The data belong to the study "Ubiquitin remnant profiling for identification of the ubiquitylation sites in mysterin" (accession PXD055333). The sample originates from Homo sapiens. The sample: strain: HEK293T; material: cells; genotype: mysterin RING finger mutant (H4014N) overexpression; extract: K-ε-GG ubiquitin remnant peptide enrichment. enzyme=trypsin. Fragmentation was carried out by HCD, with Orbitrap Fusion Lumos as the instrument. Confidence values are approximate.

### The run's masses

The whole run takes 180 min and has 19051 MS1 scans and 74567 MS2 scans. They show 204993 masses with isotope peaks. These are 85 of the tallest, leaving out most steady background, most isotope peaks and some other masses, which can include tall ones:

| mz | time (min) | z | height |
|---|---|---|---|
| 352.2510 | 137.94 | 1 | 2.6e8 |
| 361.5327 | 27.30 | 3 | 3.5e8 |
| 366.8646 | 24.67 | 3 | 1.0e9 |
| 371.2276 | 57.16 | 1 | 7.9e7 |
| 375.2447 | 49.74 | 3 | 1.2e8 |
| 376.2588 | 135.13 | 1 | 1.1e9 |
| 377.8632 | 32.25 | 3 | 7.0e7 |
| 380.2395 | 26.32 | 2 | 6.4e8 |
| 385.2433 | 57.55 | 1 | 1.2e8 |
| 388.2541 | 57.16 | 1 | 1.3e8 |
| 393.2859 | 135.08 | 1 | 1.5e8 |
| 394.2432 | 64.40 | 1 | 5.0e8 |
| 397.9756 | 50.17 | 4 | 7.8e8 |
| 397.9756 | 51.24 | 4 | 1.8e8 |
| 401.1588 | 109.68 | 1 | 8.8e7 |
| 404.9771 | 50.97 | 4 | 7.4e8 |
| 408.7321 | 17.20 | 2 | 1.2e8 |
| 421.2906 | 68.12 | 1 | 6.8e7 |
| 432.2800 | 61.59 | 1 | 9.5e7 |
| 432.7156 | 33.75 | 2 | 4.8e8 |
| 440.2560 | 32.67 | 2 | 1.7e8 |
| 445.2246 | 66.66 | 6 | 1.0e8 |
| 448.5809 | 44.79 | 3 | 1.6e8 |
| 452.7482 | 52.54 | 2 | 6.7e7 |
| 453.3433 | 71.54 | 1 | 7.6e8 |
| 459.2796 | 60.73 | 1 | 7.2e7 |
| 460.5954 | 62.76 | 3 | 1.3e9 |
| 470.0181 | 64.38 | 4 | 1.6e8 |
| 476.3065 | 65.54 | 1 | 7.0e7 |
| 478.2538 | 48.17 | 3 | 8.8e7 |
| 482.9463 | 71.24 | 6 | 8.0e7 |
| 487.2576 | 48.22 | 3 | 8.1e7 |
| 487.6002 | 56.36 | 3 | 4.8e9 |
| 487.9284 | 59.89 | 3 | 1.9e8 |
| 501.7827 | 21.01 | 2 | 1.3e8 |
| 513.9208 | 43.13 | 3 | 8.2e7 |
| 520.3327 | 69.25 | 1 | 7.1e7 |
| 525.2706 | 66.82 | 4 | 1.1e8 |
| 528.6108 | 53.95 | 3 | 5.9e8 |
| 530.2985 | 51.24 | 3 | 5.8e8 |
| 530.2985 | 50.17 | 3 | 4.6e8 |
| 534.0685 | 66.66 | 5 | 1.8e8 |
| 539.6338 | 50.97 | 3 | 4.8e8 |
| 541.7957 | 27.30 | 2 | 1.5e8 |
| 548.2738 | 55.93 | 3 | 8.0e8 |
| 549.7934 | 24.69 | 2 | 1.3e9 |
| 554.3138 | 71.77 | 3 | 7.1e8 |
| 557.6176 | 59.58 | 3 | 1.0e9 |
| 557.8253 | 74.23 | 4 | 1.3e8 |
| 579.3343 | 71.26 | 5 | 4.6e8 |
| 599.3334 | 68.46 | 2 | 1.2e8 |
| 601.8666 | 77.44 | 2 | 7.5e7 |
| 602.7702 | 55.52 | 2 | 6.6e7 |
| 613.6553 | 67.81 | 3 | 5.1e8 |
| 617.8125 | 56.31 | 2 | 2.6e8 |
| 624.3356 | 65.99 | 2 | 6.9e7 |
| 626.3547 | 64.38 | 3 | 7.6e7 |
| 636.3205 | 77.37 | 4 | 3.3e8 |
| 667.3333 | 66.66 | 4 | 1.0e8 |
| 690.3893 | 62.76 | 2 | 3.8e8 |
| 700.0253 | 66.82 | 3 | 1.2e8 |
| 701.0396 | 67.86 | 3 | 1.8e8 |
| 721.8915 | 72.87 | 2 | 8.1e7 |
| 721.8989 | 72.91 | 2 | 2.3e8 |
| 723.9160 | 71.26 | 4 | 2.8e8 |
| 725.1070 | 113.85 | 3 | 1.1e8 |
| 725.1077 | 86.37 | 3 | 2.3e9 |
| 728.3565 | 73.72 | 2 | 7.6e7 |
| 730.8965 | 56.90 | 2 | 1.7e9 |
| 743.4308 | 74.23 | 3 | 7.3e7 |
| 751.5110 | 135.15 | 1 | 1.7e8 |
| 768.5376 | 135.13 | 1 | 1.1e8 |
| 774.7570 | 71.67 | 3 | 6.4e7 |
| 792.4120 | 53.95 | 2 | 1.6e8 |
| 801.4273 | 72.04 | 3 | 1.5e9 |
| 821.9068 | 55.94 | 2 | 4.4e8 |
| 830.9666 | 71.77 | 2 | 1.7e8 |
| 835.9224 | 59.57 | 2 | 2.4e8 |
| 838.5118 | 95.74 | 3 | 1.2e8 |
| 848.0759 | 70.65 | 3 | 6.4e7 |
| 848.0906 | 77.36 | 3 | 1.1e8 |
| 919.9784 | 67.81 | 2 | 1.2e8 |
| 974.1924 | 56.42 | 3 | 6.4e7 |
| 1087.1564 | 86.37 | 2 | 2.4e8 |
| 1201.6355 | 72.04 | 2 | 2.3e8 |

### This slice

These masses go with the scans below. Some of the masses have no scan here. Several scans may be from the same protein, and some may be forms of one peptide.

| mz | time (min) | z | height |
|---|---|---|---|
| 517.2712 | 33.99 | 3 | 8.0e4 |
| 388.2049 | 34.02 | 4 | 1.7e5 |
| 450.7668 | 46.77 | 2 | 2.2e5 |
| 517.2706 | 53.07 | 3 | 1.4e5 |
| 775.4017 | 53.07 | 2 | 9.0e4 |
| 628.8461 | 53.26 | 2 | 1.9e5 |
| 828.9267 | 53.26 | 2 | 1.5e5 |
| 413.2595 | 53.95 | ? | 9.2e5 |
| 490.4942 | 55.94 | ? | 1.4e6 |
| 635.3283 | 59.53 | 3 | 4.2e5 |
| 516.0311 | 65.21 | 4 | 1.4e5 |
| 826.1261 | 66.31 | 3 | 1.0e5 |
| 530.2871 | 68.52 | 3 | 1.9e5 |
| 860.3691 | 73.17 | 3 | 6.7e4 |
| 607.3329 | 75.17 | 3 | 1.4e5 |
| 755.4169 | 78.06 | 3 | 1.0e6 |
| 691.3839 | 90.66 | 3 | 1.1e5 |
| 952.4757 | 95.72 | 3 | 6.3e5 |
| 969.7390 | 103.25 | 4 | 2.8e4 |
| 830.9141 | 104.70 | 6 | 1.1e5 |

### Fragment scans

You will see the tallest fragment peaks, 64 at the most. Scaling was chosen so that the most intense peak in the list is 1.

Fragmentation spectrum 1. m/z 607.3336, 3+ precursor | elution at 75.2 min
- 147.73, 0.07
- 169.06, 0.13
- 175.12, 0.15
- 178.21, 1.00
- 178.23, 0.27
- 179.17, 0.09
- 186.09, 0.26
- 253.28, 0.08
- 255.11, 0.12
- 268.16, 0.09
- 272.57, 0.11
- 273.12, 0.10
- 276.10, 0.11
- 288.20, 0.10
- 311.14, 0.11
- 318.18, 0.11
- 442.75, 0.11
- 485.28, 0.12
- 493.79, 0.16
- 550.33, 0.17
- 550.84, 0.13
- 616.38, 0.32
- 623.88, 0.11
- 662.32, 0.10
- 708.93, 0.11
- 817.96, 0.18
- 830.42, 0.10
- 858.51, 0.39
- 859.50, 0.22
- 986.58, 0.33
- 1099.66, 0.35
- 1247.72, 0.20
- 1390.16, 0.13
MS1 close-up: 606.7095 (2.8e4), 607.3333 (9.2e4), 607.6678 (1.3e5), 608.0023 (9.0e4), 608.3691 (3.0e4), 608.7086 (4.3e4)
Fragment assignments: {"b2-NH3": 169.06, "y1": 175.12, "b2": 186.09, "b3-H2O": 255.11, "b3": 273.12, "int(SMG)": 276.10, "y2": 288.20, "int(GLF)": 318.18, "y7-NH3(2+)": 485.28, "y7(2+)": 493.79, "y8(2+)": 550.33, "y5": 616.38, "y9(2+)": 623.88, "y11(2+)": 708.93, "y13(2+)": 817.96, "y6": 858.51, "y7": 986.58, "y8": 1099.66}
Peptide call: ANSMGLFLQK[GG]TNIIR, very high

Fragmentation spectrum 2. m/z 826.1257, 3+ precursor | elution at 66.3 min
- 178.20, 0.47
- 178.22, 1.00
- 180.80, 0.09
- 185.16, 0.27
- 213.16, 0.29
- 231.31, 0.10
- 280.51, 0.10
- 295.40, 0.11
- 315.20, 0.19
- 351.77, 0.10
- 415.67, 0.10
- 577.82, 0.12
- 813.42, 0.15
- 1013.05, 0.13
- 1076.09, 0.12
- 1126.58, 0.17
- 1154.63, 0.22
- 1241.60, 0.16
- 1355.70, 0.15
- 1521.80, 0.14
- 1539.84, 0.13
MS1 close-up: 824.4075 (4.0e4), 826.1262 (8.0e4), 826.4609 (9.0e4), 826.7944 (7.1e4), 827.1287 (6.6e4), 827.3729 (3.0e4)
Fragment assignments: {"a2": 185.16, "b2": 213.16, "y3": 315.20, "y8": 813.42, "y10": 1126.58, "y12": 1355.70, "y14-H2O": 1521.80}
Peptide call: IVLQGNQLAALTQAK[GG]NAQGQPAK, high

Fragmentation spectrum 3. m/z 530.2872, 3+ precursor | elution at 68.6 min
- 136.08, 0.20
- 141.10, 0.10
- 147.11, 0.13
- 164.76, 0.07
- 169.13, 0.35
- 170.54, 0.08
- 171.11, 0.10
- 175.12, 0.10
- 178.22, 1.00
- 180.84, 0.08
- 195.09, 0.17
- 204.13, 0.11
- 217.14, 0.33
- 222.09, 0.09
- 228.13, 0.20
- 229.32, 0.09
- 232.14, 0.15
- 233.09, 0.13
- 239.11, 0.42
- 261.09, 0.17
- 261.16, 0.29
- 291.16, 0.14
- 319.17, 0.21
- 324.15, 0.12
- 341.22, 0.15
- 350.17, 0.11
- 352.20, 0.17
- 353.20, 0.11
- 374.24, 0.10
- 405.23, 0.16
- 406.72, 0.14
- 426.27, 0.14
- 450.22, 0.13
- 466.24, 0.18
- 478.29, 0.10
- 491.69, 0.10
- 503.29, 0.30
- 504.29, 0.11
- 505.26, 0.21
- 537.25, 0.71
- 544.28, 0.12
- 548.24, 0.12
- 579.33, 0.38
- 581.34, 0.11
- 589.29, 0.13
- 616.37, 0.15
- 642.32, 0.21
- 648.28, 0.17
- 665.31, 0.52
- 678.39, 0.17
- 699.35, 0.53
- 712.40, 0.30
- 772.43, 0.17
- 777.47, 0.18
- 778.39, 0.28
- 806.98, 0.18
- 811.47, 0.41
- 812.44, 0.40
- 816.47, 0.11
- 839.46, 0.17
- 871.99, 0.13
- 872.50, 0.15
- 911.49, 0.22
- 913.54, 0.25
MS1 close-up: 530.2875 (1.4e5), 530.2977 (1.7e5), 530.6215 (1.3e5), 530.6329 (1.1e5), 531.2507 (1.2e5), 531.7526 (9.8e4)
Fragment assignments: {"b2": 171.11, "y1": 175.12, "y2": 232.14, "y3": 319.17, "y6-H2O(2+)": 324.15, "int(VLQ)": 341.22, "y4": 450.22, "y9-NH3(2+)": 466.24, "y5": 537.25, "y6-NH3": 648.28, "y6": 665.31, "b6": 712.40, "y7": 778.39, "b7": 811.47}
Peptide call: LGLDK[GG]AVLQSMSGR, very high

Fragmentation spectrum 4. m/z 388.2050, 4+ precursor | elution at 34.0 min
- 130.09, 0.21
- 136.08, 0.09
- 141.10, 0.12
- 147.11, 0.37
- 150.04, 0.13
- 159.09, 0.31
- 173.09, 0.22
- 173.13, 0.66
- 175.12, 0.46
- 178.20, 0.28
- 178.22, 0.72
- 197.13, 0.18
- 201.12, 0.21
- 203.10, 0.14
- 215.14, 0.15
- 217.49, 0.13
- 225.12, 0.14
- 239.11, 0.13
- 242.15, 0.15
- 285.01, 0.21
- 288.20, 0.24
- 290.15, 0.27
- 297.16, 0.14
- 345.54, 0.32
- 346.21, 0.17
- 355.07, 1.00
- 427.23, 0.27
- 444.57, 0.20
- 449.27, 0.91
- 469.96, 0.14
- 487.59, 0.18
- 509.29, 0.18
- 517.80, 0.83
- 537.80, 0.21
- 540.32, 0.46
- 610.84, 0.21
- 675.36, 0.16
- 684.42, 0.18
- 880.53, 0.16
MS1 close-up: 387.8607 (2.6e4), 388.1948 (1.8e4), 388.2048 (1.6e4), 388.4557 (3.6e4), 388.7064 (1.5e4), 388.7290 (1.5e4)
Fragment assignments: {"imm W": 159.09, "a2": 173.09, "y1": 175.12, "y8(3+)": 345.54, "y7(2+)": 449.27, "y8-NH3(2+)": 509.29, "y8(2+)": 517.80, "y9(2+)": 610.84, "y10(2+)": 675.36, "y5": 684.42}
Peptide call: AEEWHGRPK[GG]AVR, very high

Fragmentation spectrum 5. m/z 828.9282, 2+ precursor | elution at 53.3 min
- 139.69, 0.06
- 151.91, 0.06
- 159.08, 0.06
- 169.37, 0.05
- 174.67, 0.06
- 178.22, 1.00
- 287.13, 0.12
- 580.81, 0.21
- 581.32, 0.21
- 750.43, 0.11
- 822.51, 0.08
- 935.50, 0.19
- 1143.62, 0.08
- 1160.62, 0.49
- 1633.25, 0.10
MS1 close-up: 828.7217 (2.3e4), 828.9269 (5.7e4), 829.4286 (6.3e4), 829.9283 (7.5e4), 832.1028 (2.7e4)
Fragment assignments: {"int(TGQ)": 287.13, "y9(2+)": 580.81, "y9(2+) isotope": 581.32, "y5": 750.43, "y7": 935.50, "y9": 1160.62}
Peptide call: [Gln->pyro-Glu]-QVTGQPQNASFVK[GG]R, low

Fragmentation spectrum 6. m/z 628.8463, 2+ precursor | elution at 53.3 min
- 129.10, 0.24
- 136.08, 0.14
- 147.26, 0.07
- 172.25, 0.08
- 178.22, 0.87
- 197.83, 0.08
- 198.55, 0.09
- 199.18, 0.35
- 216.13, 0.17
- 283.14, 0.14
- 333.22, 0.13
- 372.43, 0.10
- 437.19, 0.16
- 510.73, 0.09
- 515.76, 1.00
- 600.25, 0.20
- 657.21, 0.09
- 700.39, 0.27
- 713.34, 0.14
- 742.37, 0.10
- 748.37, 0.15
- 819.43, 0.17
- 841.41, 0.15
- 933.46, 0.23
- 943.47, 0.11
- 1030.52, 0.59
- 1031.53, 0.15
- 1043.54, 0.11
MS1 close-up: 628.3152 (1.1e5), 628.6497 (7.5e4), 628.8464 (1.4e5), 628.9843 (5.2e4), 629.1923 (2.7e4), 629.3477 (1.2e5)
Fragment assignments: nothing assigned
Peptide call: none found

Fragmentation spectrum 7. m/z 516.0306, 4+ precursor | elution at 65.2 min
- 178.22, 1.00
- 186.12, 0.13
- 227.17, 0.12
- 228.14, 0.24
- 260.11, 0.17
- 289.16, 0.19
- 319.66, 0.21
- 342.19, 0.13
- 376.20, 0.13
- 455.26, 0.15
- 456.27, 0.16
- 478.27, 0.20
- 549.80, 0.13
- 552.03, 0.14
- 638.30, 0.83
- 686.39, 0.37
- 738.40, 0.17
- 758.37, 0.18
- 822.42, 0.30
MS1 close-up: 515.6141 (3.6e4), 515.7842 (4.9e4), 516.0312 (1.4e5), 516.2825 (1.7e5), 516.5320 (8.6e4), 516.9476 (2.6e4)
Fragment assignments: {"int(II)": 227.17, "b2": 228.14, "int(VC[Carbamidomethyl])": 260.11, "y2": 289.16, "y5(2+)": 319.66, "y6(2+)": 376.20, "y5": 638.30, "y12(2+)": 738.40, "y7": 822.42}
Peptide call: INVC[Carbamidomethyl]VGQK[GG]IIALPHDNR, high

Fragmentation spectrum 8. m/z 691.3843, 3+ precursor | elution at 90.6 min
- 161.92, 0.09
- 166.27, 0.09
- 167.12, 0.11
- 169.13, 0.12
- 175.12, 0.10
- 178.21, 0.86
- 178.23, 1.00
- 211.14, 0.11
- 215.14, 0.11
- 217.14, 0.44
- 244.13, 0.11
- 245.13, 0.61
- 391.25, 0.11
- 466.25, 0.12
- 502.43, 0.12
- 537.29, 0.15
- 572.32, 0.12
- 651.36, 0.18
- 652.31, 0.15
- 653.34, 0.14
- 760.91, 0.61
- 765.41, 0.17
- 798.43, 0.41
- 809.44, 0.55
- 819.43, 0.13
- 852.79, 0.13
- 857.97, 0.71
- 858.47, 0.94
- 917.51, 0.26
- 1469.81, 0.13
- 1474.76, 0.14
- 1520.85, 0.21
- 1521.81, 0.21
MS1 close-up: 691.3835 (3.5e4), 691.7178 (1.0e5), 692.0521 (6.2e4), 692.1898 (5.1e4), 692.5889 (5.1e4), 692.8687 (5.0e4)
Fragment assignments: {"y1": 175.12, "int(LP)": 211.14, "int(LT)": 215.14, "a2": 217.14, "int(SGV)": 244.13, "b2": 245.13, "y4": 651.36, "y13(2+)": 760.91, "y5": 798.43, "y14(2+)": 809.44, "y15(2+)": 857.97, "y15(2+) isotope": 858.47}
Peptide call: LMLPPPPLTASGVFSK[GG]FR, high

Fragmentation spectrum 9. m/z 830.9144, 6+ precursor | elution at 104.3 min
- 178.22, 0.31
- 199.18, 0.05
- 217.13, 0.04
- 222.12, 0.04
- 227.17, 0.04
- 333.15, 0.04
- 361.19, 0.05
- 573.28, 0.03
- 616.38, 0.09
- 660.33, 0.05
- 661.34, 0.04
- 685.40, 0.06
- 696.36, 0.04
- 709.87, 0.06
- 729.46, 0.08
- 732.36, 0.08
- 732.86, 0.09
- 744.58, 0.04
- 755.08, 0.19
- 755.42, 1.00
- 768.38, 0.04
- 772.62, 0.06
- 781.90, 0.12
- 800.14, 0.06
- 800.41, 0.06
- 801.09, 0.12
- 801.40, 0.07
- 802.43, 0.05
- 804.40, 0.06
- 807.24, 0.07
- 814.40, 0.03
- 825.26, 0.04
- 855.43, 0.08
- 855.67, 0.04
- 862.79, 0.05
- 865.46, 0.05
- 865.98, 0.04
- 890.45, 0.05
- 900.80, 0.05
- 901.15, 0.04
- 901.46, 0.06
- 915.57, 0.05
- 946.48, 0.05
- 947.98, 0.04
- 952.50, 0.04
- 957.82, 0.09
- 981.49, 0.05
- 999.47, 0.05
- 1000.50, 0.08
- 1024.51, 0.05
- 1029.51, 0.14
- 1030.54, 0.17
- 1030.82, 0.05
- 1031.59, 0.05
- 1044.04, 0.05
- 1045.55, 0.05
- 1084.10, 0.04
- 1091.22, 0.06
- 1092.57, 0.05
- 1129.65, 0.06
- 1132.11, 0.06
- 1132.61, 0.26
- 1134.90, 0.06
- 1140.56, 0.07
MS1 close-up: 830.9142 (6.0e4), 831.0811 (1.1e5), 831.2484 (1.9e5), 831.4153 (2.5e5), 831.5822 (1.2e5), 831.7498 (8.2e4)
Fragment assignments: nothing assigned
Peptide call: no peptide assigned

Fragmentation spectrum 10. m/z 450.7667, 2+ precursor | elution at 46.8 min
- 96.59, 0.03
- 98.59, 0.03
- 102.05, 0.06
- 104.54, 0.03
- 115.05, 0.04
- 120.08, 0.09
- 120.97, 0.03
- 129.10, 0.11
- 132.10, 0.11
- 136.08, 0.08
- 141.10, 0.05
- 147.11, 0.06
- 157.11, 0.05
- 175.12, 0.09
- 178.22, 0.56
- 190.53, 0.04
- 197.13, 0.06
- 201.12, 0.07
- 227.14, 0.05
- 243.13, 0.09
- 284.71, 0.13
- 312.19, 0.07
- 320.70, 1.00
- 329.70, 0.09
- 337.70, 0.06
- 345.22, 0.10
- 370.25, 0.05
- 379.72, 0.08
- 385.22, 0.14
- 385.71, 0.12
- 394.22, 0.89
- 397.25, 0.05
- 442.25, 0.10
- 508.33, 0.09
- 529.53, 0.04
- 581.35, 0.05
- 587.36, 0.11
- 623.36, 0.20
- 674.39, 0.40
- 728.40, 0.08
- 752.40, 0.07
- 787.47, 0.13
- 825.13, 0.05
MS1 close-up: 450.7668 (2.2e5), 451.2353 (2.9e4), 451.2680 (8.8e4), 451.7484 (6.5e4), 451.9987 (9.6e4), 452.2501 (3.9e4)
Fragment assignments: {"y1-H2O": 157.11, "y1": 175.12, "b2": 227.14, "y5(2+)": 337.70, "y3": 345.22, "p-NH3(2+)": 442.25, "y4": 587.36, "y5": 674.39, "y6": 787.47}
Peptide call: [Acetyl]-ALSK[GG]GLR, very high

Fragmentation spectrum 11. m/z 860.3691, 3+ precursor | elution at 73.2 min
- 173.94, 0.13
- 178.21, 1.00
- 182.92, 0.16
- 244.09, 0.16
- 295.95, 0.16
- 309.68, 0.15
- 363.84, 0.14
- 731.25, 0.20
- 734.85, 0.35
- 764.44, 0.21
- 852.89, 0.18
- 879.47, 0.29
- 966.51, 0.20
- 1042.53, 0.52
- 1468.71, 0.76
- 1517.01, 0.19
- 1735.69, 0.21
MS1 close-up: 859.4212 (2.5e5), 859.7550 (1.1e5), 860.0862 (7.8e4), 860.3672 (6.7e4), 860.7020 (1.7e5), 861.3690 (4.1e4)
Fragment assignments: {"b2": 244.09, "y11(2+)": 734.85, "y5": 764.44, "y6": 879.47, "y7": 1042.53, "y11": 1468.71}
Peptide call: DQEEEMDYAPDDVYDYK[GG]IAR, high

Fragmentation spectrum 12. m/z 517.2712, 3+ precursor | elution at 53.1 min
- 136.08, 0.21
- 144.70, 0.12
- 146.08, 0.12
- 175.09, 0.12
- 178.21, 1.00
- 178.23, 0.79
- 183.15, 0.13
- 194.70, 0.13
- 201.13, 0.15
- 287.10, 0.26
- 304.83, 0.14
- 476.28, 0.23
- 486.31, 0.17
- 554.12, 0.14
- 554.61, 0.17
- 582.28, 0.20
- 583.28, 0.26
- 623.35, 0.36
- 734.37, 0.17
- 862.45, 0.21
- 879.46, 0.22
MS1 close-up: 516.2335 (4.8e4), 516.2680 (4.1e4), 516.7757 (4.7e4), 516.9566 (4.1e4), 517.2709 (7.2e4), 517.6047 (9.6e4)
Fragment assignments: {"b3": 287.10, "y3": 476.28, "y4": 623.35, "y5-NH3": 734.37, "y6-NH3": 862.45, "y6": 879.46}
Peptide call: DGNITGIQQFSK[GG]K, moderate; DGNITGIQQFSKK[GG], very low
The doubt is over which residue is modified.

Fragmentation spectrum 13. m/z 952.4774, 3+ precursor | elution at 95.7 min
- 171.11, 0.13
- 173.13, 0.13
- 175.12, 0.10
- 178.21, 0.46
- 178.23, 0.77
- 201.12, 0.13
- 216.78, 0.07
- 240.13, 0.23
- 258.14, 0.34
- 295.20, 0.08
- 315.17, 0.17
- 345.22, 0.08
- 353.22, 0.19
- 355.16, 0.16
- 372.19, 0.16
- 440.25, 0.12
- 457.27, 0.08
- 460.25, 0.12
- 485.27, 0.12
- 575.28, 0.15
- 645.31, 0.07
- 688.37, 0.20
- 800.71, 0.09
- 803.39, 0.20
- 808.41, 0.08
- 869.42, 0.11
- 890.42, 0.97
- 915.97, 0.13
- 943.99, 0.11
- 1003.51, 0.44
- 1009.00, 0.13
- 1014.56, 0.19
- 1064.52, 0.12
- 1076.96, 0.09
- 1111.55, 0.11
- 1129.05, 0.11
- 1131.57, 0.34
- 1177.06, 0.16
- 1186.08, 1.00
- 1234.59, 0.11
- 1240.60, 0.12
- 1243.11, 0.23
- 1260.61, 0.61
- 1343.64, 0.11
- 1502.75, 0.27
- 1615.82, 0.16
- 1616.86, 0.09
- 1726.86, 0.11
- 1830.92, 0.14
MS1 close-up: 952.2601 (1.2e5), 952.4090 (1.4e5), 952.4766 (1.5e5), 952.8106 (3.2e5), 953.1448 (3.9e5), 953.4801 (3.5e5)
Fragment assignments: {"b2": 171.11, "int(IS-CO)": 173.13, "y1": 175.12, "int(IS)": 201.12, "b3-H2O": 240.13, "b3": 258.14, "int(SLN)": 315.17, "y3": 345.22, "b4-H2O": 353.22, "int(PEQ)": 355.16, "int(K[GG]E)": 372.19, "y4": 460.25, "b5": 485.27, "y5": 575.28, "y6": 688.37, "y7": 803.39, "y13(2+)": 808.41, "y8": 890.42, "y15(2+)": 915.97, "y9": 1003.51, "y16(2+)": 1009.00, "y17-NH3(2+)": 1064.52, "y18-NH3(2+)": 1129.05, "y10": 1131.57, "y19-H2O(2+)": 1177.06, "y19(2+)": 1186.08, "y20-NH3(2+)": 1234.59, "b11": 1240.60, "y20(2+)": 1243.11, "y11": 1260.61, "y12": 1502.75, "y13": 1615.82, "y14-NH3": 1726.86, "y15": 1830.92}
Peptide call: GISLNPEQWSQLK[GG]EQISDIDDAVR, very high

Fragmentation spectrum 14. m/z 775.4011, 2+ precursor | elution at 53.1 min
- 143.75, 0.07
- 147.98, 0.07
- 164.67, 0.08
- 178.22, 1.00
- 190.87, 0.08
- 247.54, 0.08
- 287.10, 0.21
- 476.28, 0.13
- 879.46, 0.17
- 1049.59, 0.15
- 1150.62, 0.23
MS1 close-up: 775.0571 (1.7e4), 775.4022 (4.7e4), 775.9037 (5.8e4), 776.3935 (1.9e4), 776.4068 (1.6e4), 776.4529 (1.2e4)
Fragment assignments: {"b3": 287.10, "y3": 476.28, "y6": 879.46, "y8": 1049.59, "y9": 1150.62}
Peptide call: DGNITGIQQFSK[GG]K, high

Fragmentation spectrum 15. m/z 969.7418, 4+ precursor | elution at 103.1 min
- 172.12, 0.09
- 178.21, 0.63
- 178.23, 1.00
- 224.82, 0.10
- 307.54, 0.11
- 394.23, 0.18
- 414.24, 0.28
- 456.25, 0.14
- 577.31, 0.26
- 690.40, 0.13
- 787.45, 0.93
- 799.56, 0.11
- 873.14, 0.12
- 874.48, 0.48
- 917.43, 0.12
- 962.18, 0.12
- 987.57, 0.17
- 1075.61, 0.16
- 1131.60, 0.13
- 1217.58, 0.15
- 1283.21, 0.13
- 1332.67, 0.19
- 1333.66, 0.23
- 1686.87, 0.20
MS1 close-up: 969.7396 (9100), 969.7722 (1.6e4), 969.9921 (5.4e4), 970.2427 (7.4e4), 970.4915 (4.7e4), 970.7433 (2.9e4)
Fragment assignments: {"y7(2+)": 394.23, "y4": 414.24, "b5": 456.25, "y5": 577.31, "y6": 690.40, "y7": 787.45, "y8": 874.48, "y9": 987.57, "b12": 1332.67, "b12 isotope": 1333.66, "b16": 1686.87}
Peptide call: IDGAVIPDHWLDPSAVWEVK[GG]C[Carbamidomethyl]ADLSLSPIYPAAR, high

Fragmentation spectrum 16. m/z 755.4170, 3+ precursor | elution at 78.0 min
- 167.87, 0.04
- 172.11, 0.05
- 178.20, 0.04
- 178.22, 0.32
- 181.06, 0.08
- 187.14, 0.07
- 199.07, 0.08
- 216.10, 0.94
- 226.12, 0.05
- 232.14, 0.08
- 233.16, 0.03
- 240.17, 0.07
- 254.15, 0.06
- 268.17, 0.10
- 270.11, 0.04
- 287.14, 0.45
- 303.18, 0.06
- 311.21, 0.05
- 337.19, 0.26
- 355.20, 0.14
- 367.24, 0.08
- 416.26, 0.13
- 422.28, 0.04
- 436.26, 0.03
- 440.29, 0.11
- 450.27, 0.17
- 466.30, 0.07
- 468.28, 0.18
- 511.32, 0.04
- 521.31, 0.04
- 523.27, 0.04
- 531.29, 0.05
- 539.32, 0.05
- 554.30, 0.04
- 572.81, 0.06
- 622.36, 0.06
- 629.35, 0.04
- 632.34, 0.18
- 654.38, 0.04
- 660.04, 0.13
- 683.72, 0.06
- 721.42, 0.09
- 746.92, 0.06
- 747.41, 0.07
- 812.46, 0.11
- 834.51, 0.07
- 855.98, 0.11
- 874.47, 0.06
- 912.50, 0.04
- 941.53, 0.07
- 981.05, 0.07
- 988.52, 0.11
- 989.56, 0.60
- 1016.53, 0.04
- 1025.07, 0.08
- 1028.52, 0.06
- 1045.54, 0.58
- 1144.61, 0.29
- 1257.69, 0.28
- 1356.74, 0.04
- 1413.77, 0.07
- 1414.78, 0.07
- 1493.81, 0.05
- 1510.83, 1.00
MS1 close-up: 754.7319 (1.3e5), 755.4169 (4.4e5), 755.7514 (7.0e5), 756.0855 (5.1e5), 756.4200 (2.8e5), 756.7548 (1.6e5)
Fragment assignments: {"b2-NH3": 199.07, "b2": 216.10, "int(APG)": 226.12, "y2": 232.14, "int(PGV)": 254.15, "int(PGI)": 268.17, "b3-NH3": 270.11, "b3": 287.14, "y3": 303.18, "int(PGIS)": 355.20, "int(LPGV)": 367.24, "y4": 416.26, "int(PGVLV)": 466.30, "int(PGISL)": 468.28, "y9(2+)": 523.27, "y5": 531.29, "b6": 554.30, "y10(2+)": 572.81, "y11(2+)": 629.35, "y6": 632.34, "y20(3+)": 683.72, "y14-H2O(2+)": 746.92, "y14-NH3(2+)": 747.41, "y15(2+)": 812.46, "y16(2+)": 855.98, "y7": 874.47, "y19-NH3(2+)": 981.05, "y8": 988.52, "y19(2+)": 989.56, "y20(2+)": 1025.07, "y9-NH3": 1028.52, "y9": 1045.54, "y10": 1144.61, "y11": 1257.69, "y12": 1356.74, "y13": 1413.77, "y13 isotope": 1414.78, "y14-NH3": 1493.81, "y14": 1510.83}
Peptide call: SQAPGISLPGVLVGNK[GG]TDLAGR, very high

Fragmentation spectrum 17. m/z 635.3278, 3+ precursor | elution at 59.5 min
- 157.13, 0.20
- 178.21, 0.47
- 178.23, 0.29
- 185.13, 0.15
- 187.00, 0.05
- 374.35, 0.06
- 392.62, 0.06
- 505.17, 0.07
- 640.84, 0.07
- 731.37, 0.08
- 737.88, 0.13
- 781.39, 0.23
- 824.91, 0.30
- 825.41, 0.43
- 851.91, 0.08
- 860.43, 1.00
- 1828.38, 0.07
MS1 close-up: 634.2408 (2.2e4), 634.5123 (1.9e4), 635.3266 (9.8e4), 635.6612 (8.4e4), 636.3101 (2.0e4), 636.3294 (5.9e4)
Fragment assignments: {"a2": 157.13, "b2": 185.13, "y10(2+)": 737.88, "y11(2+)": 781.39, "y12(2+)": 824.91, "y12(2+) isotope": 825.41, "y13-NH3(2+)": 851.91, "y13(2+)": 860.43}
Peptide call: ALASSGFK[GG]YLEYERR, high

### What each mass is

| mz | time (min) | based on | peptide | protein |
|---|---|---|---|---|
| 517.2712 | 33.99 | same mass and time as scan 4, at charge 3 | AEEWHGRPK[GG]AVR | IRF2BP1 |
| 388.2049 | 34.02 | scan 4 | AEEWHGRPK[GG]AVR | IRF2BP1 |
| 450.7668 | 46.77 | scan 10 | [Acetyl]-ALSK[GG]GLR | SLF2 (or a close relative) |
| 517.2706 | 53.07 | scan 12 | DGNITGIQQFSK[GG]K (site uncertain) | CHD8 |
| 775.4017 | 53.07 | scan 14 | DGNITGIQQFSK[GG]K | CHD8 |
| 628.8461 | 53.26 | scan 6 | unknown | - |
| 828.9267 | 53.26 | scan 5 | [Gln->pyro-Glu]-QVTGQPQNASFVK[GG]R (uncertain) | TOR1AIP1, if the peptide is right |
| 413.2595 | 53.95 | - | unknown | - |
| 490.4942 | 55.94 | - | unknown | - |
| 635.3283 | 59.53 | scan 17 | ALASSGFK[GG]YLEYERR | IRF2BP1 |
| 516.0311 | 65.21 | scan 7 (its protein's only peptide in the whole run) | INVC[Carbamidomethyl]VGQK[GG]IIALPHDNR | WDR37 (rests on one peptide) |
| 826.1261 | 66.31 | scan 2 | IVLQGNQLAALTQAK[GG]NAQGQPAK | CHD8 |
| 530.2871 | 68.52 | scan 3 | LGLDK[GG]AVLQSMSGR | CHD8 (or a close relative) |
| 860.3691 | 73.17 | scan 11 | DQEEEMDYAPDDVYDYK[GG]IAR | PAF1 |
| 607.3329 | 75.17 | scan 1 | ANSMGLFLQK[GG]TNIIR | FDFT1 |
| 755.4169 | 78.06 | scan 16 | SQAPGISLPGVLVGNK[GG]TDLAGR | IFT27 |
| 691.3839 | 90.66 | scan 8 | LMLPPPPLTASGVFSK[GG]FR | LIG1 |
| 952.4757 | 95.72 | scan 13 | GISLNPEQWSQLK[GG]EQISDIDDAVR | SUB1 |
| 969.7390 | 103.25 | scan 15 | IDGAVIPDHWLDPSAVWEVK[GG]C[Carbamidomethyl]ADLSLSPIYPAAR | LIG1 |
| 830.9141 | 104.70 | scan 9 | unknown | - |

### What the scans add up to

- Scans 2, 3, 12 and 14: 3 peptides of Chromodomain-helicase-DNA-binding protein 8 (CHD8, Q9HCK8). These scans cover residues 314-336 and 1275-1301 of its 2581 residues. 1 of the peptides could also come from a close relative.
- Scans 4 and 17: 2 peptides of Interferon regulatory factor 2-binding protein 1 (IRF2BP1, Q8IU81). These scans cover residues 219-230 and 307-321 of its 584 residues.
- Scans 8 and 15: 2 peptides of DNA ligase 1 (LIG1, P18858). These scans cover residues 392-409 and 826-859 of its 919 residues.